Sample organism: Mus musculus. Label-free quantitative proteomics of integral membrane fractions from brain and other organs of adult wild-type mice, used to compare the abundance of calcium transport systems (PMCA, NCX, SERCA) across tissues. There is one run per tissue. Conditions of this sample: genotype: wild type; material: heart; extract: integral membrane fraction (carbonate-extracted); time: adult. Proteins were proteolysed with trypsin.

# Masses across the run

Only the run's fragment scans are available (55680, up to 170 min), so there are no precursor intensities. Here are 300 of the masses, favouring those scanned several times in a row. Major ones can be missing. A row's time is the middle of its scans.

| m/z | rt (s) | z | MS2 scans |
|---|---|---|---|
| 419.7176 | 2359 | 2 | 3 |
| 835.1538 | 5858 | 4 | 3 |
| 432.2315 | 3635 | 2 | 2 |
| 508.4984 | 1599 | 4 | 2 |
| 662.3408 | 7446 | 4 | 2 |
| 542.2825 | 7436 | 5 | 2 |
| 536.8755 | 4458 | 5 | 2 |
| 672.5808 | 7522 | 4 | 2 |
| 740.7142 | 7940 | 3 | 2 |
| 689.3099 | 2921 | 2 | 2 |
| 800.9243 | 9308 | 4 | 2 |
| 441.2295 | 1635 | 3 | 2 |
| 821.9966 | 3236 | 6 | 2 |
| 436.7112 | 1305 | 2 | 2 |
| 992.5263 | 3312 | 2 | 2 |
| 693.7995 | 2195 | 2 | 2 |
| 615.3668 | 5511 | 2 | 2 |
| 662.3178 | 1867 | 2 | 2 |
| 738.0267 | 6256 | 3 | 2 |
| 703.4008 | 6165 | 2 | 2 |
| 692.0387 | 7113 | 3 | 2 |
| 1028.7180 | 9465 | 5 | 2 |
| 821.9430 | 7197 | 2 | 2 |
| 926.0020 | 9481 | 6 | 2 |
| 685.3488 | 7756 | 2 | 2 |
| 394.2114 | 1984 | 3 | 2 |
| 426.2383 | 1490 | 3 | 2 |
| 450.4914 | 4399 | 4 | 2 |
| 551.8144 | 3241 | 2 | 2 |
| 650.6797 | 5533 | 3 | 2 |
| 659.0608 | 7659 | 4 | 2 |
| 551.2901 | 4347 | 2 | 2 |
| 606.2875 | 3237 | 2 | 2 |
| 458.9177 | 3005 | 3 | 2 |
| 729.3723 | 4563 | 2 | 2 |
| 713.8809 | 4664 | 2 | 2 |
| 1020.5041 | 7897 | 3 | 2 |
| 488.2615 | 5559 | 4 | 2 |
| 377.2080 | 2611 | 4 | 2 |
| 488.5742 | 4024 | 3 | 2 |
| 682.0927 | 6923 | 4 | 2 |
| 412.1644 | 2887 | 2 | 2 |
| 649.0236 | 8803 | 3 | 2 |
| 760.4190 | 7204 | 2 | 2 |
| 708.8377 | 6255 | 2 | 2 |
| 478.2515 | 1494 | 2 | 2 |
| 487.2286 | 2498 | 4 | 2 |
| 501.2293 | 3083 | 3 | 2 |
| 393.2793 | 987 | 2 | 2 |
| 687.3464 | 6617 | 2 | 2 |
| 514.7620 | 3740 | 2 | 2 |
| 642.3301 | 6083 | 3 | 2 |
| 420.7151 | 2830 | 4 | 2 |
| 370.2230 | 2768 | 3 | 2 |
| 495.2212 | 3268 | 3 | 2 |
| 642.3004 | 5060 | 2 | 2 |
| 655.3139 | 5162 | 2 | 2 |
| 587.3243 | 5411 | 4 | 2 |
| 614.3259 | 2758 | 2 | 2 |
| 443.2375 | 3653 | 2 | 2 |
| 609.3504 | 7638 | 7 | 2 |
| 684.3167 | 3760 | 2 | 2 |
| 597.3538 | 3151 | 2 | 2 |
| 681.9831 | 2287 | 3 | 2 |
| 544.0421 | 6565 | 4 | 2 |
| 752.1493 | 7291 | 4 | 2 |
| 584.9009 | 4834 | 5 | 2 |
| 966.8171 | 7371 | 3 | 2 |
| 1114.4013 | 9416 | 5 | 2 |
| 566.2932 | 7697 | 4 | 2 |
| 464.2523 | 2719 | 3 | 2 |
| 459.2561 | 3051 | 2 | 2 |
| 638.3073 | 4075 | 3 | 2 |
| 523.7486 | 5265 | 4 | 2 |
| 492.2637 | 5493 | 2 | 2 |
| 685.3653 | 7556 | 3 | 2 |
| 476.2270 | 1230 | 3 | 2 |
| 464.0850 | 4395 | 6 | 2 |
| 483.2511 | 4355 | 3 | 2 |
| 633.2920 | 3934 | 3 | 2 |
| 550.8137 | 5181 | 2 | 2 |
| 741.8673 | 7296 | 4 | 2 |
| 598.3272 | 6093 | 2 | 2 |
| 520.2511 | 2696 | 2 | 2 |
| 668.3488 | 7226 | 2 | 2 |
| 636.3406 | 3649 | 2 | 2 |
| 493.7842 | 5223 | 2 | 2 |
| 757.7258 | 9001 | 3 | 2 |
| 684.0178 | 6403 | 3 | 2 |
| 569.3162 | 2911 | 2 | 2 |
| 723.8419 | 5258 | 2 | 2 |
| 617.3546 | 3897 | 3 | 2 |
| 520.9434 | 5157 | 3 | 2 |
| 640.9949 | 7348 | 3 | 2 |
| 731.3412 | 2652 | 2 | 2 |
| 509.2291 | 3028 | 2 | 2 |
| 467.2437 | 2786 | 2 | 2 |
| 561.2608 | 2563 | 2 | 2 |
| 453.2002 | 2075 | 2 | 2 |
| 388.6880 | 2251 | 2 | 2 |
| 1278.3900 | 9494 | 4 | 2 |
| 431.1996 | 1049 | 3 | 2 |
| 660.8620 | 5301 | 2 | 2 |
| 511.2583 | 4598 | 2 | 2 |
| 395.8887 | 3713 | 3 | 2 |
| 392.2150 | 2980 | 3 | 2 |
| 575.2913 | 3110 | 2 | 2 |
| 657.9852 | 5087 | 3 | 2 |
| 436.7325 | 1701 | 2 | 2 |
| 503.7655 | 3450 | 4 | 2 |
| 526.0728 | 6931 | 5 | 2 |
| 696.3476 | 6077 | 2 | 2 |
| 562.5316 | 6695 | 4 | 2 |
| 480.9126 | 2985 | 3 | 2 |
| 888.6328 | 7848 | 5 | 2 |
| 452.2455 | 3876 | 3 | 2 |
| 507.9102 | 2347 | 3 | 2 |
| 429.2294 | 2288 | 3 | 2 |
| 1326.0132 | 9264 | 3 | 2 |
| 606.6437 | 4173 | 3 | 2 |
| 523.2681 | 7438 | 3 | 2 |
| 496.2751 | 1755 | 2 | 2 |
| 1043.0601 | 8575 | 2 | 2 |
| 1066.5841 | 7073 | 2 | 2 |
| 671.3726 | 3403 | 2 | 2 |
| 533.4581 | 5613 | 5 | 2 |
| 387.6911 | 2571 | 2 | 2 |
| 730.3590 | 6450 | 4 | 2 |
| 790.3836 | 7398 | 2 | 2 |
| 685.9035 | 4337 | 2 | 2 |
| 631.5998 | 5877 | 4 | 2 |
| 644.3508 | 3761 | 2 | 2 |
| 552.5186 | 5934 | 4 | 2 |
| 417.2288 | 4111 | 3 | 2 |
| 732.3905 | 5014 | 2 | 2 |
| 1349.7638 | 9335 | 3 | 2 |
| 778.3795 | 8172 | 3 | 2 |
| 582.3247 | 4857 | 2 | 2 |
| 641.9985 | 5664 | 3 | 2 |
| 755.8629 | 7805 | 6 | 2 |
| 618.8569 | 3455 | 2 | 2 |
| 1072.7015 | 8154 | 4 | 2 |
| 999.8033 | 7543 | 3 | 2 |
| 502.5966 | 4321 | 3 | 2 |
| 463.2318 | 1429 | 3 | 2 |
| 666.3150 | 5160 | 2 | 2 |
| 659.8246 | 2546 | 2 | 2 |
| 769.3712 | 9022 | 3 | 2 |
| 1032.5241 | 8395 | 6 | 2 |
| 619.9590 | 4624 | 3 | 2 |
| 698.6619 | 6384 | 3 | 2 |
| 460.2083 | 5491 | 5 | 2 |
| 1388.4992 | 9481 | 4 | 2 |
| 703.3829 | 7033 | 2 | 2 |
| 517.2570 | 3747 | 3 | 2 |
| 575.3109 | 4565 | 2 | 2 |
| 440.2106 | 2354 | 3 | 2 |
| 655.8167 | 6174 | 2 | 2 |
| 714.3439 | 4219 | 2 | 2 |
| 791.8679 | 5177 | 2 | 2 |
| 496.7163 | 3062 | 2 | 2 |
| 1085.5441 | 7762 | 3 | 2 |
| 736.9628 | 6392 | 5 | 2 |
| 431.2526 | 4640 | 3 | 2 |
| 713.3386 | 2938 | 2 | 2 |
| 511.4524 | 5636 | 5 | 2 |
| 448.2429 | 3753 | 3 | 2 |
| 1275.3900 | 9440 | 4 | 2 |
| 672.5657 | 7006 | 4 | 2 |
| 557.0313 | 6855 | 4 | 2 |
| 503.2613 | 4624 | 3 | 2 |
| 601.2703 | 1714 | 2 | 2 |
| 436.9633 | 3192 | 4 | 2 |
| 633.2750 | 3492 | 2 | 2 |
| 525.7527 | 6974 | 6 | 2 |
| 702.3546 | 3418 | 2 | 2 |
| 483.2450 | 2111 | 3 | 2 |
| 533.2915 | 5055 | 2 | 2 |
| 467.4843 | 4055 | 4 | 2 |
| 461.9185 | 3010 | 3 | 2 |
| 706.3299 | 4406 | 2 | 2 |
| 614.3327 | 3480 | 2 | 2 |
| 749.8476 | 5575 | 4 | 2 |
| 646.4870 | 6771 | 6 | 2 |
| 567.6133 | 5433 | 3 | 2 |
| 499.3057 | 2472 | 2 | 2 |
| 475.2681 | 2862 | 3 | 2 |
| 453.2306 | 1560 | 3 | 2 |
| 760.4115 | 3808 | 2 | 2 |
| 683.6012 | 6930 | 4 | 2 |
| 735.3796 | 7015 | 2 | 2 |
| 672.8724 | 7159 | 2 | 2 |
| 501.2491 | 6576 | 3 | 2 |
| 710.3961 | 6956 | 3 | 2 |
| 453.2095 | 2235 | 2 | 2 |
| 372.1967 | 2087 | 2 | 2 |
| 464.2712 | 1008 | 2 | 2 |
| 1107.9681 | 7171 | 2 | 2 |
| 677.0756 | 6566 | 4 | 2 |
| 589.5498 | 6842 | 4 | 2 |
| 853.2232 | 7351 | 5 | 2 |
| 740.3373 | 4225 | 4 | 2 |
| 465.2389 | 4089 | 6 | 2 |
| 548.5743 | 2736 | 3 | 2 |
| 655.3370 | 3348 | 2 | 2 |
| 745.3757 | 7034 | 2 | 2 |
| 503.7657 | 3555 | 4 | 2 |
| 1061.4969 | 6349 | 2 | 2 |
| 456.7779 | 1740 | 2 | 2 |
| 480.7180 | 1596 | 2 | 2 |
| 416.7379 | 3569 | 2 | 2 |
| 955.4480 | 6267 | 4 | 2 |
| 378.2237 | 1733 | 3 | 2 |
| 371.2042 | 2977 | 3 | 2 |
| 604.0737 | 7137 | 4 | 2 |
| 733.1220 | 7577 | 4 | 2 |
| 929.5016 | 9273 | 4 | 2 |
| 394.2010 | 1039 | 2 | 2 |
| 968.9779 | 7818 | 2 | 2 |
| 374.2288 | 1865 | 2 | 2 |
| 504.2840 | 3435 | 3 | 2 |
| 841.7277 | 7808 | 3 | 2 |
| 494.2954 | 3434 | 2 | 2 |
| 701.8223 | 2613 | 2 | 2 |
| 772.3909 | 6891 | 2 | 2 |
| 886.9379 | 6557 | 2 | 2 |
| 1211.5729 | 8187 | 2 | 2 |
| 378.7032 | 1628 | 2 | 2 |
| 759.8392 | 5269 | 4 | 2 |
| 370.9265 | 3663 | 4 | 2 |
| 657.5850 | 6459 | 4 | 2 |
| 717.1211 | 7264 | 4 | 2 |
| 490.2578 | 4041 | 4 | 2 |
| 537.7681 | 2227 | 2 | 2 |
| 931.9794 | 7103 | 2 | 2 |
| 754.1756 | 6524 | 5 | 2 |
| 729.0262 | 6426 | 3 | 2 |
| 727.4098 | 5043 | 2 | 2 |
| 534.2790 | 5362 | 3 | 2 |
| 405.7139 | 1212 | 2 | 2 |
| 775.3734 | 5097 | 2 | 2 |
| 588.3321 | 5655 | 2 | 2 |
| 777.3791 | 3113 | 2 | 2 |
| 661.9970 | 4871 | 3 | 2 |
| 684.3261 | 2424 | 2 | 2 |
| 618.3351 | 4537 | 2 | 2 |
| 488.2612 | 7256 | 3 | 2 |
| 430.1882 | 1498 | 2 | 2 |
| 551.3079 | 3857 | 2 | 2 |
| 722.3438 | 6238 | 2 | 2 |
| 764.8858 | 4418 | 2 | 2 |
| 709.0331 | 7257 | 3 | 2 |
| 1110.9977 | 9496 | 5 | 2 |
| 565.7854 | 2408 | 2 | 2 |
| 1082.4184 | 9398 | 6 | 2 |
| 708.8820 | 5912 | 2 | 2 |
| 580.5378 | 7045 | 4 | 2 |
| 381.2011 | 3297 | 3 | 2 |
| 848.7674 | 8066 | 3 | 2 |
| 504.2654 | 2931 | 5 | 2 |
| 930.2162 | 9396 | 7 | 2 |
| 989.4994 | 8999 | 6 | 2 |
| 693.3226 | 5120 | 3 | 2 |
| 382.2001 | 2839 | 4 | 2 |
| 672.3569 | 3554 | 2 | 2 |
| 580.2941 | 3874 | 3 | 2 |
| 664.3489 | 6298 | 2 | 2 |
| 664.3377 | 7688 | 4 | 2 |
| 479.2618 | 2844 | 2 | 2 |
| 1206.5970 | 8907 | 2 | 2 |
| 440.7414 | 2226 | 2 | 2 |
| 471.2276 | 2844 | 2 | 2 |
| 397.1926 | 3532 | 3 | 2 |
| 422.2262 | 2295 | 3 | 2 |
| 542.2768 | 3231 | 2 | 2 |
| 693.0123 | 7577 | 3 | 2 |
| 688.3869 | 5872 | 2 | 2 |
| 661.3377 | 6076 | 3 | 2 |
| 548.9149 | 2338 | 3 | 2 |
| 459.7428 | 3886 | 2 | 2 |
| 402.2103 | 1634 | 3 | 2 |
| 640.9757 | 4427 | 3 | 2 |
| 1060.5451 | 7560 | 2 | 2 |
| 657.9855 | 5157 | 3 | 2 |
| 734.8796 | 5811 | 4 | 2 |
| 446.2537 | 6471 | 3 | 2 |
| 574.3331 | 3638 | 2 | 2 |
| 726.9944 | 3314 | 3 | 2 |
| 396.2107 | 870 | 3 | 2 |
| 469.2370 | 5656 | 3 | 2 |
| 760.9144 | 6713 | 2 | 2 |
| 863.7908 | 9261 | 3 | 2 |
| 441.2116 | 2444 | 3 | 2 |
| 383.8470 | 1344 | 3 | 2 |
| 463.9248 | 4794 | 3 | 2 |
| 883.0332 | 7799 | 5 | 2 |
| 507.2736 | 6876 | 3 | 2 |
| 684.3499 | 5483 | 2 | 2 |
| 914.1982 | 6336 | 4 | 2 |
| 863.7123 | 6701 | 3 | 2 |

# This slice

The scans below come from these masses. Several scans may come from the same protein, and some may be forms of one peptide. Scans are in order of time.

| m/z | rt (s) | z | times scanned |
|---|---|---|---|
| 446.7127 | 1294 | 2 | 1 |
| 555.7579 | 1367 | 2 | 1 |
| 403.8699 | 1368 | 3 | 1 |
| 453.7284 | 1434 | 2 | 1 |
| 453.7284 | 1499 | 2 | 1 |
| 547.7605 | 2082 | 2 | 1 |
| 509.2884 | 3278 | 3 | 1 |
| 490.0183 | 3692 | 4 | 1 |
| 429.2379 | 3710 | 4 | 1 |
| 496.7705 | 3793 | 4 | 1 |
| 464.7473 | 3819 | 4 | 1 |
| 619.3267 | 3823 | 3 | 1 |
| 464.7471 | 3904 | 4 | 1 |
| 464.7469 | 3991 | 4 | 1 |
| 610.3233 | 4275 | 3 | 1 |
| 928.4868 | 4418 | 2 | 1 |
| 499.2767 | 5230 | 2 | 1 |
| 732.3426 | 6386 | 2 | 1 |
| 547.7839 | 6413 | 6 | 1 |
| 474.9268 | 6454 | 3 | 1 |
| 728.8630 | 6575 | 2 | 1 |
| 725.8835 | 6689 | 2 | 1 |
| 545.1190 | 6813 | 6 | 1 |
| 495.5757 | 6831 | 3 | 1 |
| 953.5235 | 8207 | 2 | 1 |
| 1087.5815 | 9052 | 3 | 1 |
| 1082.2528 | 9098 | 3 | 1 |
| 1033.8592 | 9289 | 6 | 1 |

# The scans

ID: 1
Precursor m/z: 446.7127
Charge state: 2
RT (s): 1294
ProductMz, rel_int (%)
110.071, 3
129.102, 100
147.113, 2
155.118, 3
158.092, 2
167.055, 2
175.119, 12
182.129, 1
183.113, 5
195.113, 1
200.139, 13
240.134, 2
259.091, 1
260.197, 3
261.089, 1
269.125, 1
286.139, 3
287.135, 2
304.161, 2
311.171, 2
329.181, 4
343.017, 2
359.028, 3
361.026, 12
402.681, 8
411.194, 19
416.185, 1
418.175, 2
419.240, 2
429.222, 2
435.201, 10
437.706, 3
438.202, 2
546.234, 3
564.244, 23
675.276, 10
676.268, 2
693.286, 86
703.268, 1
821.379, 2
Possible sequences:
1. AKEEMER, 99%
Ions assigned:
ion	m/z
y1-NH3	158.09
y1	175.12
b2-H2O	182.13
b2-NH3	183.11
b2	200.14
internal EE	259.09
internal EM	261.09
y2-NH3	287.14
y2	304.16
b3-H2O	311.17
b3	329.18
y6-NH3++	402.68
y6++	411.19
y3-NH3	418.18
y3	435.20
p-H2O++	437.71
p-NH3++	438.20
y4-H2O	546.23
y4	564.24
y5-H2O	675.28
y5	693.29
y6	821.38

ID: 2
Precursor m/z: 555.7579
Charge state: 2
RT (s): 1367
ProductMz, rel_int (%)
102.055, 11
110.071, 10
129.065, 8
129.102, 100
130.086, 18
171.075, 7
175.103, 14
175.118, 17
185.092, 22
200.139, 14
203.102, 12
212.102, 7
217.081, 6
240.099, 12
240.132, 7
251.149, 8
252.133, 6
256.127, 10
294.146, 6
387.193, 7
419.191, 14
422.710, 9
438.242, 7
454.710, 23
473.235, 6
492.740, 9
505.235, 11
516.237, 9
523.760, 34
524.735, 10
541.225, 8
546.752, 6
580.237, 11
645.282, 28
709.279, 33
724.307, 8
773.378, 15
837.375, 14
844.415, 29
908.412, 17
Possible sequences:
1. TTAKEEM(+15.99)ER, 99%
Ions assigned:
ion	m/z
immonium E	102.06
y1	175.12
b2-H2O	185.09
b2	203.10
b3-H2O	256.13
y6-CH4SO++	387.19
y6++	419.19
y7-CH4SO++	422.71
y7++	454.71
y8-CH4SO++	473.24
y8++	505.24
y4-CH4SO	516.24
p-CH4SO++	523.76
p-H2O++	546.75
y4	580.24
y5-CH4SO	645.28
y5	709.28
y6-CH4SO	773.38
y6	837.38
y7-CH4SO	844.42
y7	908.41

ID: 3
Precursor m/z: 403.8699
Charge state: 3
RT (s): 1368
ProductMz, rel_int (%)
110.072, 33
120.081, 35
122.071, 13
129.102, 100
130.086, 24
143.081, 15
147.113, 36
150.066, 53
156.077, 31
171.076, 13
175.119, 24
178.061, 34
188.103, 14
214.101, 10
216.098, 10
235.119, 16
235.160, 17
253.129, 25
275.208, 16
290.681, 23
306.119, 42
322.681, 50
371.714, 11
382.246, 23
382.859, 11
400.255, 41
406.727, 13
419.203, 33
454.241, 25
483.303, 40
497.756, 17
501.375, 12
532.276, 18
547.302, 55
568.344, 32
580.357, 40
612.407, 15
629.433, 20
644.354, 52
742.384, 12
Possible sequences:
1. NTSSNRPLSPH, 75%
2. other, 25%
Ions assigned:
ion	m/z
immonium H	110.07
y1	156.08
a2	188.10
b2	216.10
y2-H2O	235.12
y2	253.13
y8++	454.24
y9++	497.76

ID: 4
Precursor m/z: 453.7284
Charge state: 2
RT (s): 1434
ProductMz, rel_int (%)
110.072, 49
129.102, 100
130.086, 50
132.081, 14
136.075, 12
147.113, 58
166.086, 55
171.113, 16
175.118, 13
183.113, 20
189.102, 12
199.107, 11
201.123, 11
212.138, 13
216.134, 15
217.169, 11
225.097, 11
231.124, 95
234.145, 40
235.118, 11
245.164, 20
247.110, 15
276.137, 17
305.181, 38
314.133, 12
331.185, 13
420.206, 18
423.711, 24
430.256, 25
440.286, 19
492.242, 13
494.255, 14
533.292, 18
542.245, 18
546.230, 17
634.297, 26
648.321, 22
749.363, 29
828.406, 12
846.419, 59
Possible sequences:
1. KM(+15.99)HEAFK, 98%
Ions assigned:
ion	m/z
immonium H	110.07
y1-H2O	129.10
y1-NH3	130.09
y1	147.11
b2-CH4SO	212.14
b2	276.14
y4	494.26
b4	542.25
Probably co-isolated: VM(+15.99)KHPTDLDASK/3 at m/z 453.23, with y2 234.15, b2 247.11, y3 305.18, y4 420.21, y5 533.29, y6 648.32, y7 749.36, y8 846.42

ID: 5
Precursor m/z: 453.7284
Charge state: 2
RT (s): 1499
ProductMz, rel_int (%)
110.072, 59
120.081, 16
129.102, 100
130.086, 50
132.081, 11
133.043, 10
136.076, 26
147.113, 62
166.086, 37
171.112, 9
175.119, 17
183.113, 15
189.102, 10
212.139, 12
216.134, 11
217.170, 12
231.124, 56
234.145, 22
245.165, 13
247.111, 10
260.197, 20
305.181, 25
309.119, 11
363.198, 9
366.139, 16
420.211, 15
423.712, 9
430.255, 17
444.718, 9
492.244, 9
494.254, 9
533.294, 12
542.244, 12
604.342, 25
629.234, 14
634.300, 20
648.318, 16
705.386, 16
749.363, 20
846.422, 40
Same precursor as scan 4. Recurring here: that scan's b4, y1 and y4.
Possible sequences:
1. KM(+15.99)HEAFK, 70%
2. other, 30%
Ions assigned:
ion	m/z
immonium H	110.07
immonium F	120.08
y1-H2O	129.10
y1-NH3	130.09
y1	147.11
b2-CH4SO	212.14
p-H2O++	444.72
y4	494.25
b4	542.24
Probably co-isolated: VM(+15.99)KHPTDLDASK/3 at m/z 453.23, with y2 234.15, b2 247.11, y3 305.18, y4 420.21, y5 533.29, y6 648.32, y7 749.36, y8 846.42

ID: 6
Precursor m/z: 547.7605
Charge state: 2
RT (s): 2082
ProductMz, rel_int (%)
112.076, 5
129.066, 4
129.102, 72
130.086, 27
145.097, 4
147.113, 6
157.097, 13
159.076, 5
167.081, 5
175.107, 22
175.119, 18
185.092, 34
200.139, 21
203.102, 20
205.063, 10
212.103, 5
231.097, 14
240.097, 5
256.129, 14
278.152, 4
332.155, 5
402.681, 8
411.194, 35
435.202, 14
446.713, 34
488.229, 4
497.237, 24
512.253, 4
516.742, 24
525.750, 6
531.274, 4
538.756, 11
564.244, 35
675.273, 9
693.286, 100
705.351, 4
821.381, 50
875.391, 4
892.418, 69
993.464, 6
Relative to scan 2, this peptide measures about 15.99 Da lighter. Shared peaks include that scan's b2 and y1. Shifted by that mass, divided by the ion's charge: that scan's y4 to 564.24, y5 to 693.29, y6 to 821.38, y6++ to 411.19, y7 to 892.42.
Possible sequences:
1. TTAKEEMER, 99%
Ions assigned:
ion	m/z
a2	175.11
y1	175.12
b2-H2O	185.09
internal AK	200.14
b2	203.10
b3-H2O	256.13
y6-NH3++	402.68
y6++	411.19
y3	435.20
y7++	446.71
y8-H2O++	488.23
y8++	497.24
b5	531.27
p-H2O++	538.76
y4	564.24
y5-H2O	675.27
y5	693.29
y6	821.38
y7-NH3	875.39
y7	892.42
y8	993.46

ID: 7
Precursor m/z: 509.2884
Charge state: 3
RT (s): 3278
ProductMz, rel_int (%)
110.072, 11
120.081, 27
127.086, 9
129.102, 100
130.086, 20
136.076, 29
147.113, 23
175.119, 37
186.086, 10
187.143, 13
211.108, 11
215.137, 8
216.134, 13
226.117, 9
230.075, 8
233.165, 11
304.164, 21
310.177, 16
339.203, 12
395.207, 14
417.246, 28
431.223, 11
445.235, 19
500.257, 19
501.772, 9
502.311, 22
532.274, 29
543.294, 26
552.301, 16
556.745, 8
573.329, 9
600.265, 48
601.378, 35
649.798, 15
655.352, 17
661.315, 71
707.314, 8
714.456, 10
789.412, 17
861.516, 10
Possible sequences:
1. SNRPLSPHLTIYK, 99%
Ions assigned:
ion	m/z
immonium H	110.07
y1-H2O	129.10
y1-NH3	130.09
immonium Y	136.08
y1	147.11
y2	310.18
b8++	445.24
b9++	501.77
b10-H2O++	543.29
b10++	552.30
b6	655.35

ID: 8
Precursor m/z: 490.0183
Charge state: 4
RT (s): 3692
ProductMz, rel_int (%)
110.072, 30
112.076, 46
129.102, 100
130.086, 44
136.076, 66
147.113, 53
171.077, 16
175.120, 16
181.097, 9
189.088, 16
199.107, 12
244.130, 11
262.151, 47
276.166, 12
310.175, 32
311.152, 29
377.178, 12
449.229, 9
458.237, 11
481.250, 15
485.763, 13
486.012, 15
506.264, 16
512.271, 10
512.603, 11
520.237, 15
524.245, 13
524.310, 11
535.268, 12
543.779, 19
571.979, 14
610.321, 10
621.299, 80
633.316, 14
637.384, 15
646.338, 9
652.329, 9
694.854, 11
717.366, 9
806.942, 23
Possible sequences:
1. KN(+0.98)TSSNRPLSPHLTIYK, 95%
Ions assigned:
ion	m/z
immonium H	110.07
y1-H2O	129.10
y1-NH3	130.09
immonium Y	136.08
y1	147.11
internal TS-H2O	171.08
internal TS	189.09
b2	244.13
y2	310.18
p-NH3++++	485.76
p-NH3++++ 13C	486.01
b14+++	512.27
b14+++ 13C	512.60
y4	524.31
b10-NH3++	535.27
b10++	543.78
y15+++	571.98
y16+++	610.32
y5	637.38
y14++	806.94

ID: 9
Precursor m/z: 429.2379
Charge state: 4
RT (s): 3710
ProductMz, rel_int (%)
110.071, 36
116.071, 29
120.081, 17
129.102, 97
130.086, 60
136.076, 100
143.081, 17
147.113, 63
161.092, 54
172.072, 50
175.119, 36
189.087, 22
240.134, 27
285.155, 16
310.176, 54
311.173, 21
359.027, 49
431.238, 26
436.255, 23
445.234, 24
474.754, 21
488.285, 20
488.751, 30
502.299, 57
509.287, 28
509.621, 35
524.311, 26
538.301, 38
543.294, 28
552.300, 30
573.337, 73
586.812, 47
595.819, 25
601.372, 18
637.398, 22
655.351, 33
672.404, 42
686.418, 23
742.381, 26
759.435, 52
Relative to scan 7, the neutral mass is about 188.08 Da heavier. The peaks in common include scan 7's y1 and y2. Moved by the same mass, divided by the ion's charge: that scan's b9++ to 595.82 (b11++ here).
Possible sequences:
1. TSSNRPLSPHLTIYK, 99%
Ions assigned:
ion	m/z
immonium H	110.07
y1-H2O	129.10
y1-NH3	130.09
immonium Y	136.08
y1	147.11
a2	161.09
b2	189.09
y2	310.18
b12+++	431.24
y7++	436.26
y13+++	509.29
y13+++ 13C	509.62
y4	524.31
y14+++	538.30
b11-H2O++	586.81
b11++	595.82
y5	637.40

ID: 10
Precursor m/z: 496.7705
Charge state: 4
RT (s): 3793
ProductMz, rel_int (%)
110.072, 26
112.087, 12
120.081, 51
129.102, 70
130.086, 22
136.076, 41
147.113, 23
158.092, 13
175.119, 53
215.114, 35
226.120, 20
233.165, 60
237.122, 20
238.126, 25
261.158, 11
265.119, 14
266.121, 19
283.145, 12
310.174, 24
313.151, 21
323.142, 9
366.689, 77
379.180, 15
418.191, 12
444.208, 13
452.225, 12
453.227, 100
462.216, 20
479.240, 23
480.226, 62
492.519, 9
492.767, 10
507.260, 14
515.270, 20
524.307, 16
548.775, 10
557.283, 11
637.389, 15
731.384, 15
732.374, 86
Possible sequences:
1. KNTSS(+27.99)NRPLSPHLTIYK, 10%
2. KNTSSNRPLS(+27.99)PHLTIYK, 10%
3. KNTS(+27.99)SNRPLSPHLTIYK, 10%
4. KNT(+27.99)SSNRPLSPHLTIYK, 5%
5. other, 65%
These differ only in where the modification sits.
Ions assigned for the first candidate:
ion	m/z
immonium H	110.07
immonium R-NH3	112.09
y1-H2O	129.10
y1-NH3	130.09
immonium Y	136.08
y1	147.11
b2-NH3	226.12
b5-NH3++	265.12
y2	310.17
p-NH3++++	492.52
p-NH3++++ 13C	492.77
y4	524.31
b10-NH3++	548.78
b10++	557.28
y5	637.39

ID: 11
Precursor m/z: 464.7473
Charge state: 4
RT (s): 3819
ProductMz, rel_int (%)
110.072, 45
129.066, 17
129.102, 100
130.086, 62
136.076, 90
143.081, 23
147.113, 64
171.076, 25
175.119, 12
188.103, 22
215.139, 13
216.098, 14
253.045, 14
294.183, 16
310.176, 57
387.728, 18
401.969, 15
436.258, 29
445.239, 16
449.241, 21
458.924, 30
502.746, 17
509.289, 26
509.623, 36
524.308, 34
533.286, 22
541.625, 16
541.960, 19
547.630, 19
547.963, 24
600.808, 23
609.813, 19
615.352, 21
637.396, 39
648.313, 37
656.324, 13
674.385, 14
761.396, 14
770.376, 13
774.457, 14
Possible sequences:
1. NTS(+27.99)SNRPLSPHLTIYK, 25%
2. NTSS(+27.99)NRPLSPHLTIYK, 25%
3. NTSSNRPLS(+27.99)PHLTIYK, 25%
4. (+27.99)-NTSSNRPLSPHLTIYK, 15%
5. other, 10%
These differ only in where the modification sits.
Ions assigned for the first candidate:
ion	m/z
immonium H	110.07
y1-H2O	129.10
y1-NH3	130.09
immonium Y	136.08
y1	147.11
a2	188.10
internal LT	215.14
b2	216.10
y2	310.18
y6++	387.73
y7++	436.26
y13+++	509.29
y13+++ 13C	509.62
y4	524.31
y14+++	547.63
y14+++ 13C	547.96
y5	637.40
y6	774.46

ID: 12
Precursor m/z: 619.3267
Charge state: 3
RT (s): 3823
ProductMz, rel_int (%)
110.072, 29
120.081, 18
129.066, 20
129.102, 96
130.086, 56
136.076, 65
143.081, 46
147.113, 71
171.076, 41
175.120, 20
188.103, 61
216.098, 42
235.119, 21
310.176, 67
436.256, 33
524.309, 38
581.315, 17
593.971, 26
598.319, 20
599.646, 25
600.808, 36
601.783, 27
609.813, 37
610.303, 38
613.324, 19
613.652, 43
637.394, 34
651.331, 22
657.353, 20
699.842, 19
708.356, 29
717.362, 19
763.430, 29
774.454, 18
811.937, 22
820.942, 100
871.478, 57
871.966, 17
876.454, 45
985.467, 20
Compared with scan 9, the neutral mass is about 142.04 Da heavier. The peaks in common include that scan's y1, y2, y4, y5 and y7++.
Possible sequences:
1. NTS(+27.99)SNRPLSPHLTIYK, 85%
2. other, 15%
Ions assigned:
ion	m/z
immonium H	110.07
y1-H2O	129.10
y1-NH3	130.09
immonium Y	136.08
y1	147.11
a2	188.10
b2	216.10
internal PH	235.12
y2	310.18
y7++	436.26
y4	524.31
y15+++	581.32
b11-NH3++	601.78
b11++	610.30
p-H2O+++	613.32
p-NH3+++	613.65
y5	637.39
b13-H2O++	708.36
b13++	717.36
y13++	763.43
y6	774.45
y14-H2O++	811.94
y14++	820.94
y15++	871.48
b9	985.47

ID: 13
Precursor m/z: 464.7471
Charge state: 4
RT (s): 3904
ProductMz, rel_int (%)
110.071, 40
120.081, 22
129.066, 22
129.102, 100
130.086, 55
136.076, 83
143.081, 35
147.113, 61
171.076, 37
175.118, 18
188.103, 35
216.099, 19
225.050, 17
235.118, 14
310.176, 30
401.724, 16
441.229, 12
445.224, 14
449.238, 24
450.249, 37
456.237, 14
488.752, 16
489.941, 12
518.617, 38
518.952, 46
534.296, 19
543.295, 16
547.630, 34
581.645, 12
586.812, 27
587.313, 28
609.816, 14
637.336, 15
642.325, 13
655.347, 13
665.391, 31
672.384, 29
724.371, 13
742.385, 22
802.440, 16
Possible sequences:
1. NTSSNRPLSPHLT(+27.99)IYK, 40%
2. other, 60%
Ions assigned:
ion	m/z
immonium H	110.07
y1-H2O	129.10
y1-NH3	130.09
immonium Y	136.08
y1	147.11
a2	188.10
b2	216.10
internal PH	235.12
y2	310.18
y6++	401.72
y7++	450.25
y13+++	518.62
y13+++ 13C	518.95
y4-H2O	534.30
y14+++	547.63
y5	665.39
y6	802.44

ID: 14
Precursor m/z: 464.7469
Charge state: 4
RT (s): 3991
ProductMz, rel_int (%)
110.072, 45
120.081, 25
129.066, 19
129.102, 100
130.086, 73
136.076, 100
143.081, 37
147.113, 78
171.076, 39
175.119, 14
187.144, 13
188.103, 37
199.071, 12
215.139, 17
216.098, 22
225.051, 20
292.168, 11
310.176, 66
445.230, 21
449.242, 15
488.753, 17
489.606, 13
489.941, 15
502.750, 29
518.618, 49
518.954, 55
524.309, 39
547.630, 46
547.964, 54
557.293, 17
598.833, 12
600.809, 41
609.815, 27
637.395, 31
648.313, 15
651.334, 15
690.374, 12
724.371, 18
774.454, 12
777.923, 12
Possible sequences:
1. NTSSNRPLS(+27.99)PHLTIYK, 45%
2. NTS(+27.99)SNRPLSPHLTIYK, 15%
3. NTSS(+27.99)NRPLSPHLTIYK, 15%
4. (+27.99)-NTSSNRPLSPHLTIYK, 10%
5. other, 15%
These differ only in where the modification sits.
Ions assigned for the first candidate:
ion	m/z
immonium H	110.07
y1-H2O	129.10
y1-NH3	130.09
immonium Y	136.08
y1	147.11
internal LT-CO	187.14
a2	188.10
b2-NH3	199.07
internal LT	215.14
b2	216.10
y2	310.18
y12+++	489.61
y12+++ 13C	489.94
y13+++	518.62
y13+++ 13C	518.95
y4	524.31
y14+++	547.63
y14+++ 13C	547.96
y10++	598.83
y5	637.40
y6	774.45

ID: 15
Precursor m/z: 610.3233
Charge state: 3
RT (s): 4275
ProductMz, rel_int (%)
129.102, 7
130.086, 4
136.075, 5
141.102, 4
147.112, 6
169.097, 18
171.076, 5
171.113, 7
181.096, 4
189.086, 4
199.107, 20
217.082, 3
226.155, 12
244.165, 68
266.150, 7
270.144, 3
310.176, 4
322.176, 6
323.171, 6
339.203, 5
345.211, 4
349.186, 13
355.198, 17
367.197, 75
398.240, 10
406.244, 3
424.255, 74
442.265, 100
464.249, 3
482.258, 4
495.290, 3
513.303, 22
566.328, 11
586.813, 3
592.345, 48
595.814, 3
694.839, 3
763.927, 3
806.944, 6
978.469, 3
Possible sequences:
1. N(+0.98)TSSNRPLSPHLTIYK, 45%
2. other, 55%
Ions assigned:
ion	m/z
y1-H2O	129.10
y1-NH3	130.09
immonium Y	136.08
y1	147.11
a2	189.09
b2	217.08
y2	310.18
b13-H2O++	694.84
y14++	806.94

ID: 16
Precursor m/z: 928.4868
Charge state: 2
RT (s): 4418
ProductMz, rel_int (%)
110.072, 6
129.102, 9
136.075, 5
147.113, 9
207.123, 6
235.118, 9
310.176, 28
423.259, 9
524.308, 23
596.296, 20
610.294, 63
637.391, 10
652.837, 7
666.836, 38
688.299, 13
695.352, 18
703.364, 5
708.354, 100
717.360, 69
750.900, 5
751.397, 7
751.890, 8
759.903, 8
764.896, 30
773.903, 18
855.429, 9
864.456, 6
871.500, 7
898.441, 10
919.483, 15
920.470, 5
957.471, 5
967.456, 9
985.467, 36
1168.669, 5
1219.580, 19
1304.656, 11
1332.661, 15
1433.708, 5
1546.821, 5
The same neutral mass as scan 12, in a different charge state, but 10 min later. A modification may sit on another residue here, which would move the fragments between the two sites. Shared peaks include that scan's b9, b11++, b13++, y1, y2, y4 and y5.
Possible sequences:
1. (+27.99)-NTSSNRPLSPHLTIYK, 70%
2. NTS(+27.99)SNRPLSPHLTIYK, 5%
3. NTSS(+27.99)NRPLSPHLTIYK, 5%
4. other, 20%
These differ only in where the modification sits.
Ions assigned for the first candidate:
ion	m/z
immonium H	110.07
y1-H2O	129.10
immonium Y	136.08
y1	147.11
internal PH-CO	207.12
internal PH	235.12
y2	310.18
y3	423.26
y4	524.31
b11++	610.29
y5	637.39
b12++	666.84
b6	688.30
b13-H2O++	708.35
b13++	717.36
b14-H2O++	764.90
b14++	773.90
b15++	855.43
y7	871.50
b8	898.44
p-H2O++	919.48
a9	957.47
b9-H2O	967.46
b9	985.47
y10	1168.67
b11	1219.58
b12	1332.66
b13	1433.71

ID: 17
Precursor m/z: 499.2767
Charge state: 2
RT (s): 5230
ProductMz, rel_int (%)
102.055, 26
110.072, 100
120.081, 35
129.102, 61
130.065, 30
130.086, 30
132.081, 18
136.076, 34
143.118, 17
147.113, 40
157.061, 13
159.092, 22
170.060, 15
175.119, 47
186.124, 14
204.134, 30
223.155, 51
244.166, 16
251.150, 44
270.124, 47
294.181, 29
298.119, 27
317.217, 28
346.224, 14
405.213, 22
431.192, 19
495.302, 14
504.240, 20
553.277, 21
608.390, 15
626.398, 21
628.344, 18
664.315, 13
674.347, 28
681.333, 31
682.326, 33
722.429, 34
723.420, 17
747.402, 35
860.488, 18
Possible sequences:
1. HLLW(+15.99)DLGK, 75%
2. other, 25%
Ions assigned:
ion	m/z
immonium H	110.07
y1-H2O	129.10
y1-NH3	130.09
y1	147.11
immonium W	159.09
y2-H2O	186.12
y2	204.13
a2	223.16
b2	251.15
y3	317.22
b3-H2O	346.22
internal LW(+15.99)D	431.19
b5	681.33
y6	747.40
y7	860.49

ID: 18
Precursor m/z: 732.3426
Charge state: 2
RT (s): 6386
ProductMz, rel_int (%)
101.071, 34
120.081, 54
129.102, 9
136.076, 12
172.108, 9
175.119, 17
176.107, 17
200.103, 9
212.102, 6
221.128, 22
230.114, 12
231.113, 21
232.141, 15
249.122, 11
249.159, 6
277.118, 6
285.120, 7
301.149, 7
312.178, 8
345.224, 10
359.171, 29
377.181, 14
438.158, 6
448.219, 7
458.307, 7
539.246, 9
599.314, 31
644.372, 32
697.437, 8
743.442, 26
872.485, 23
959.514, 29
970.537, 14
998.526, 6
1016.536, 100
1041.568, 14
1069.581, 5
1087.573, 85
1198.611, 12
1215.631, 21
Possible sequences:
1. WSLPM(+15.99)ALSVC(+47.98)HR, 35%
2. other, 65%
Ions assigned:
ion	m/z
y1	175.12
y2	312.18
y9++	539.25

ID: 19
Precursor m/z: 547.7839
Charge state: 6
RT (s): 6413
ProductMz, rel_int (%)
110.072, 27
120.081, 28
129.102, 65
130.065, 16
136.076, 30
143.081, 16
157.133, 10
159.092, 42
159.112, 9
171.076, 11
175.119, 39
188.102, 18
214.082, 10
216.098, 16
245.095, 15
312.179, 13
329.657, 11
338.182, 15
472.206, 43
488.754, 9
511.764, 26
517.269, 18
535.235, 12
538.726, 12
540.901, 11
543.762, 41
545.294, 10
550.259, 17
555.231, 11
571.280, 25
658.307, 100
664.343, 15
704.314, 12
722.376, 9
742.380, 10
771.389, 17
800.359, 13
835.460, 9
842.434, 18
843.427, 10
Possible sequences:
1. NTSSNRPLSPHLTIYKWSLPM(+15.99)ALSVC(+57.02)HR, 90%
Ions assigned:
ion	m/z
immonium H	110.07
immonium Y	136.08
immonium W	159.09
y1	175.12
a2	188.10
b2	216.10
internal PM(+15.99)	245.10
y2	312.18
y5++	329.66
y3	472.21
y9-CH4SO++	511.76
y9++	543.76
y4	571.28
y5	658.31
y6	771.39
y7	842.43

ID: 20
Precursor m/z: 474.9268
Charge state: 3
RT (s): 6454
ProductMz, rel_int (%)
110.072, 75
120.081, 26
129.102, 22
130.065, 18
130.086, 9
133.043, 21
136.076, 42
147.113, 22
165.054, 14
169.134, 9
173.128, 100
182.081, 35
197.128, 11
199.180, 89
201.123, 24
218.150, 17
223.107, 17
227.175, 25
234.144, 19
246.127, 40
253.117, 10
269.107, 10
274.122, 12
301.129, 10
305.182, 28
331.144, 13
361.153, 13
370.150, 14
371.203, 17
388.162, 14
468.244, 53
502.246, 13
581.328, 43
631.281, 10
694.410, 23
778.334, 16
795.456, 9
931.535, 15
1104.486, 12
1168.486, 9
Possible sequences:
1. SLC(+57.02)LGPTLIYSAK, 99%
Ions assigned:
ion	m/z
y1-H2O	129.10
y1-NH3	130.09
immonium C(cam)	133.04
immonium Y	136.08
y1	147.11
a2	173.13
b2	201.12
y2	218.15
internal LC(+57.02)-CO	246.13
internal LC(+57.02)	274.12
y3	305.18
internal C(+57.02)LG	331.14
b3	361.15
y4	468.24
y5	581.33
y6	694.41
y7	795.46
Probably co-isolated: LLLSYHGWM(+15.99)FEMHSK/4 at m/z 474.48, with b2 227.18, y2 234.14, y3 371.20, y4 502.25, y5 631.28, y9 1168.49

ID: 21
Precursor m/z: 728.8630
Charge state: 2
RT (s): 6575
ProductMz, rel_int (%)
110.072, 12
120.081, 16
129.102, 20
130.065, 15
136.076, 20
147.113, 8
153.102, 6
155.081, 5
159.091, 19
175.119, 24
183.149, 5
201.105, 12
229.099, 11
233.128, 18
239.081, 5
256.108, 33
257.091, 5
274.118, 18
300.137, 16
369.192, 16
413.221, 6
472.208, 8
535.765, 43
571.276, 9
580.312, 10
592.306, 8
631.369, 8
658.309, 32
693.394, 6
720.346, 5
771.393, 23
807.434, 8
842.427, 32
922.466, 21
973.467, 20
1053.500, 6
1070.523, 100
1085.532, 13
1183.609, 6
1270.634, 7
Compared with scan 19, this peptide measures about 1824.95 Da lighter. The peaks in common include scan 19's y1, y3, y4, y5, y6 and y7.
Possible sequences:
1. WSLPMALSVC(+57.02)HR, 99%
Ions assigned:
ion	m/z
immonium H	110.07
immonium W	159.09
y1	175.12
internal PM-CO	201.11
internal PM	229.10
b2-H2O	256.11
b2	274.12
internal PMA	300.14
b3-H2O	369.19
internal LPMA	413.22
y3	472.21
y9++	535.77
y4	571.28
y10++	592.31
y5	658.31
p-NH3++	720.35
y6	771.39
y7	842.43
y8	973.47
y9-NH3	1053.50
y9	1070.52
y10	1183.61
y11	1270.63

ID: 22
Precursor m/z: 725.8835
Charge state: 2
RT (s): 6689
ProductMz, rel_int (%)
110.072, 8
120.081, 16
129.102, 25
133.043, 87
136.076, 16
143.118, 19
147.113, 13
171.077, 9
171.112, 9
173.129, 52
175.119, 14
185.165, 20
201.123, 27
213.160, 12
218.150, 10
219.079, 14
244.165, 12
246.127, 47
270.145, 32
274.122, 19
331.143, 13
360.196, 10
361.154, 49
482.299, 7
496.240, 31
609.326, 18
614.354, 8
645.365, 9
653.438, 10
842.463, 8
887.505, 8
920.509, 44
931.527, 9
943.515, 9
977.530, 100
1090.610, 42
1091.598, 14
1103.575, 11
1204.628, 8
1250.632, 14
Relative to scan 20, this peptide measures about 27.99 Da heavier. Recurring here: that scan's b2, b3, y1 and y2. Shifted by that mass: scan 20's y4 to 496.24, y5 to 609.33.
Possible sequences:
1. SLC(+57.02)LGPTLIYS(+27.99)AK, 90%
Ions assigned:
ion	m/z
y1-H2O	129.10
immonium C(cam)	133.04
immonium Y	136.08
internal LG-CO	143.12
y1	147.11
internal LG	171.11
a2	173.13
b2	201.12
y2	218.15
internal LC(+57.02)-CO	246.13
internal LC(+57.02)	274.12
internal C(+57.02)LG	331.14
b3	361.15
y4	496.24
y5	609.33
y8	920.51
y9	977.53
y10	1090.61

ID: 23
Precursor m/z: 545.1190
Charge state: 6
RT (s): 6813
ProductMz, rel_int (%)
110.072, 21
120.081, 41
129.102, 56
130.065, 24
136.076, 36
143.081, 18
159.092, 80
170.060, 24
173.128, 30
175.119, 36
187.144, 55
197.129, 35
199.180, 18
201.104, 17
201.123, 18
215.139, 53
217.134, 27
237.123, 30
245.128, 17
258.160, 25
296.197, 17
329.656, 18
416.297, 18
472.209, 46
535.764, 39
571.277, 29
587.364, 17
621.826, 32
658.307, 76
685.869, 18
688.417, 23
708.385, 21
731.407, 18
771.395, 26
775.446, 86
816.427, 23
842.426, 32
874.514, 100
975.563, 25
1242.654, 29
Relative to scan 19, this peptide measures about 15.99 Da lighter. Shared peaks include that scan's y1, y3, y4, y5, y5++, y6 and y7. Moved by the same mass, divided by the ion's charge: scan 19's y9++ to 535.76.
Possible sequences:
1. NTSSNRPLSPHLTIYKWSLPMALSVC(+57.02)HR, 90%
Ions assigned:
ion	m/z
immonium H	110.07
immonium Y	136.08
immonium W	159.09
y1	175.12
y5++	329.66
y3	472.21
y9++	535.76
y4	571.28
y5	658.31
y6	771.40
y7	842.43

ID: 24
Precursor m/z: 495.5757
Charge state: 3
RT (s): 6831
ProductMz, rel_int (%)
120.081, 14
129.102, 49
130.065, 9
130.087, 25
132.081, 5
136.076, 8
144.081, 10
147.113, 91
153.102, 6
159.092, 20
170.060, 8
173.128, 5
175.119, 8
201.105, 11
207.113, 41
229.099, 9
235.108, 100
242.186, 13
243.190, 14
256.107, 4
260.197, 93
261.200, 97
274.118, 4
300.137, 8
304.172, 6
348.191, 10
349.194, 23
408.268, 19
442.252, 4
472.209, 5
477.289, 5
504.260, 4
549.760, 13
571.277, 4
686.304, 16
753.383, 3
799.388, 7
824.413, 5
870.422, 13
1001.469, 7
Possible sequences:
1. WSLPMALS(+27.99)VC(+57.02)HR, 40%
2. other, 60%
Ions assigned:
ion	m/z
immonium W	159.09
y1	175.12
b2-H2O	256.11
b2	274.12
y3	472.21
y9++	549.76
y4	571.28
y5	686.30
y6	799.39
y7	870.42
y8	1001.47

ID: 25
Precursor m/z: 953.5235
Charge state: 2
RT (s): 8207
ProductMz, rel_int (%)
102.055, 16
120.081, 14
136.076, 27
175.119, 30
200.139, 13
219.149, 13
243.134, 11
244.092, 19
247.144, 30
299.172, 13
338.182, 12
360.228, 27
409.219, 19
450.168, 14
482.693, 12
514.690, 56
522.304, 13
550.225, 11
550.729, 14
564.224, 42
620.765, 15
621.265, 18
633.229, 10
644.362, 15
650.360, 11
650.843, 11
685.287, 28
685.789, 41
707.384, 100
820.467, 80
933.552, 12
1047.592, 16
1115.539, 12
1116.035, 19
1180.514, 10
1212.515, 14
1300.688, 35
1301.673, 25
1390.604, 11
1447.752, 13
Possible sequences:
1. FVLVFPLMYHSLNGIR, 90%
Ions assigned:
ion	m/z
immonium F	120.08
immonium Y	136.08
y1	175.12
a2	219.15
b2	247.14
internal HSL	338.18
b3	360.23
y11++	650.84
y11	1300.69

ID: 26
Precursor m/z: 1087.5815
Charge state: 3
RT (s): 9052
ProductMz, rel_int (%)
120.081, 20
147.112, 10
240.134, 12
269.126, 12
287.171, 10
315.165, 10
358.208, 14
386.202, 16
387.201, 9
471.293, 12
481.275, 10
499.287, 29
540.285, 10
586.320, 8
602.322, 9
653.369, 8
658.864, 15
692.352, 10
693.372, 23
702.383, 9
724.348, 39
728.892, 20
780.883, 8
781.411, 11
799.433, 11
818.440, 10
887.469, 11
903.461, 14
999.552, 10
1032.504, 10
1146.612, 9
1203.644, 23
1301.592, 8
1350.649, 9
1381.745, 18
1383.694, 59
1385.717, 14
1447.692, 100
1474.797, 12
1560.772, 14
Possible sequences:
1. GSGIALSGGVSLFGLSALLLPGNFESYLM(+15.99)FVK, 99%
Ions assigned:
ion	m/z
immonium F	120.08
y1	147.11
internal PGN	269.13
a4	287.17
b4	315.17
a5	358.21
b5	386.20
a6	471.29
b6-H2O	481.28
b6	499.29
y4	540.29
b7	586.32
y5	653.37
y12-CH4SO++	692.35
y12++	724.35
y13++	780.88
b10-H2O	781.41
b10	799.43
y7	903.46
b12	999.55
y8	1032.50
b13	1146.61
b14	1203.64
y11	1350.65
y26++	1381.75
y12-CH4SO	1383.69
b16-H2O	1385.72
y12	1447.69
b17	1474.80
y13	1560.77

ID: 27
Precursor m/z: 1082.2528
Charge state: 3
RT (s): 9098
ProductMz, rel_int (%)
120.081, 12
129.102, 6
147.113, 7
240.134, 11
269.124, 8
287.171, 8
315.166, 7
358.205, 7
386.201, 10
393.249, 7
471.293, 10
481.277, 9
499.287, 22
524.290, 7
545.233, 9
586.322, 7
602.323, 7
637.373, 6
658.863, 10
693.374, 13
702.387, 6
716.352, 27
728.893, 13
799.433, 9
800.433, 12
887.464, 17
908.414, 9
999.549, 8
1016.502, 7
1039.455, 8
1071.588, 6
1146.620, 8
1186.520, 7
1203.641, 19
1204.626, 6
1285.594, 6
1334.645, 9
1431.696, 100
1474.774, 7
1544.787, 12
Compared with scan 26, this peptide measures about 15.99 Da lighter. Recurring here: that scan's b6, b7, b10, b12, b13, b14, b17 and y1. Shifted by that mass: that scan's y4 to 524.29, y5 to 637.37, y7 to 887.46, y8 to 1016.50, y11 to 1334.65.
Possible sequences:
1. GSGIALSGGVSLFGLSALLLPGNFESYLMFVK, 99%
Ions assigned:
ion	m/z
immonium F	120.08
y1-H2O	129.10
y1	147.11
internal PGN	269.12
a4	287.17
b4	315.17
a5	358.21
b5	386.20
y3	393.25
a6	471.29
b6-H2O	481.28
b6	499.29
y4	524.29
internal PGNFE	545.23
b7	586.32
y5	637.37
y12++	716.35
b10	799.43
y6	800.43
y7	887.46
b12	999.55
y8	1016.50
b13	1146.62
b14	1203.64
y11	1334.65
y12	1431.70
b17	1474.77
y13	1544.79

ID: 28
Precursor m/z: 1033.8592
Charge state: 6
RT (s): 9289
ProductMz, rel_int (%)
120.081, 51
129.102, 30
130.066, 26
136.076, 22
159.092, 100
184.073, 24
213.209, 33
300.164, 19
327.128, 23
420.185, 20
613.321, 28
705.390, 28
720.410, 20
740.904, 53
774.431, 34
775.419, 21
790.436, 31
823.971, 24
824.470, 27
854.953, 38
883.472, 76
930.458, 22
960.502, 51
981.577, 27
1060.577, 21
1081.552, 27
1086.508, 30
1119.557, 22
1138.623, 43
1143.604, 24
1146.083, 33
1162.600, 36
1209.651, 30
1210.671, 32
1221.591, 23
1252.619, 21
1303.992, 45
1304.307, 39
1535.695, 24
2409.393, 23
Possible sequences: unidentified

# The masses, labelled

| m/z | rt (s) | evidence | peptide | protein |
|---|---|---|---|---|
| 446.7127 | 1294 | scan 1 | AKEEMER | Sdhc |
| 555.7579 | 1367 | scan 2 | TTAKEEM(+15.99)ER | Sdhc |
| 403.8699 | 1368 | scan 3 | NTSSNRPLSPH (uncertain) | Sdhc, if the peptide is right |
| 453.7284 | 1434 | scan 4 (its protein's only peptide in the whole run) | KM(+15.99)HEAFK | Gvin-ps2 (rests on one peptide) |
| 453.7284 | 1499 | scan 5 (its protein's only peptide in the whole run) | KM(+15.99)HEAFK (uncertain) | Gvin-ps2, if the peptide is right (rests on one peptide) |
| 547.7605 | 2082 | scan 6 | TTAKEEMER | Sdhc |
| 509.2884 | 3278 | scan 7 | SNRPLSPHLTIYK | Sdhc |
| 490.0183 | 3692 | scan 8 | KN(+0.98)TSSNRPLSPHLTIYK | Sdhc |
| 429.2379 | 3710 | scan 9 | TSSNRPLSPHLTIYK | Sdhc |
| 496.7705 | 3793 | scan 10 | KNTSS(+27.99)NRPLSPHLTIYK (only a guess) | Sdhc, if the peptide is right |
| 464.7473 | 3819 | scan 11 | NTS(+27.99)SNRPLSPHLTIYK (site uncertain) | Sdhc |
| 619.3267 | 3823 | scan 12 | NTS(+27.99)SNRPLSPHLTIYK | Sdhc |
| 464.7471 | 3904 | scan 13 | NTSSNRPLSPHLT(+27.99)IYK (only a guess) | Sdhc, if the peptide is right |
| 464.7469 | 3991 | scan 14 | NTSSNRPLS(+27.99)PHLTIYK (site uncertain) | Sdhc |
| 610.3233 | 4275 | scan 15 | N(+0.98)TSSNRPLSPHLTIYK (only a guess) | Sdhc, if the peptide is right |
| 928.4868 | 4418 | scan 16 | (+27.99)-NTSSNRPLSPHLTIYK (site uncertain) | Sdhc |
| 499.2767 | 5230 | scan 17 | HLLW(+15.99)DLGK (uncertain) | Sdhc, if the peptide is right |
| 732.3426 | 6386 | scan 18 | WSLPM(+15.99)ALSVC(+47.98)HR (only a guess) | Sdhc, if the peptide is right |
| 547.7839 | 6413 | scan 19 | NTSSNRPLSPHLTIYKWSLPM(+15.99)ALSVC(+57.02)HR | Sdhc |
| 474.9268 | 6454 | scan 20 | SLC(+57.02)LGPTLIYSAK | Sdhc |
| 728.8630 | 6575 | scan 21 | WSLPMALSVC(+57.02)HR | Sdhc |
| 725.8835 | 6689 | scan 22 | SLC(+57.02)LGPTLIYS(+27.99)AK | Sdhc |
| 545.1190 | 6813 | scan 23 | NTSSNRPLSPHLTIYKWSLPMALSVC(+57.02)HR | Sdhc |
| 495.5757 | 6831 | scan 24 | WSLPMALS(+27.99)VC(+57.02)HR (only a guess) | Sdhc, if the peptide is right |
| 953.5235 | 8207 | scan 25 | FVLVFPLMYHSLNGIR | Sdhc |
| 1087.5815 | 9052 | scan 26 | GSGIALSGGVSLFGLSALLLPGNFESYLM(+15.99)FVK | Sdhc |
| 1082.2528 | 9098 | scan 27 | GSGIALSGGVSLFGLSALLLPGNFESYLMFVK | Sdhc |
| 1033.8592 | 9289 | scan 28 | unknown | - |

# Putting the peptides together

- Scans 1, 2, 6, 7, 8, 9, 11, 12, 14, 16, 19, 20, 21, 22, 23, 25, 26 and 27: 11 peptides of Succinate dehydrogenase cytochrome b560 subunit, mitochondrial (Sdhc, Q9CZB0). These scans cover residues 32-40 and 44-133 of its 169 residues. Scans 3, 10, 13, 15, 17, 18 and 24 may belong here too.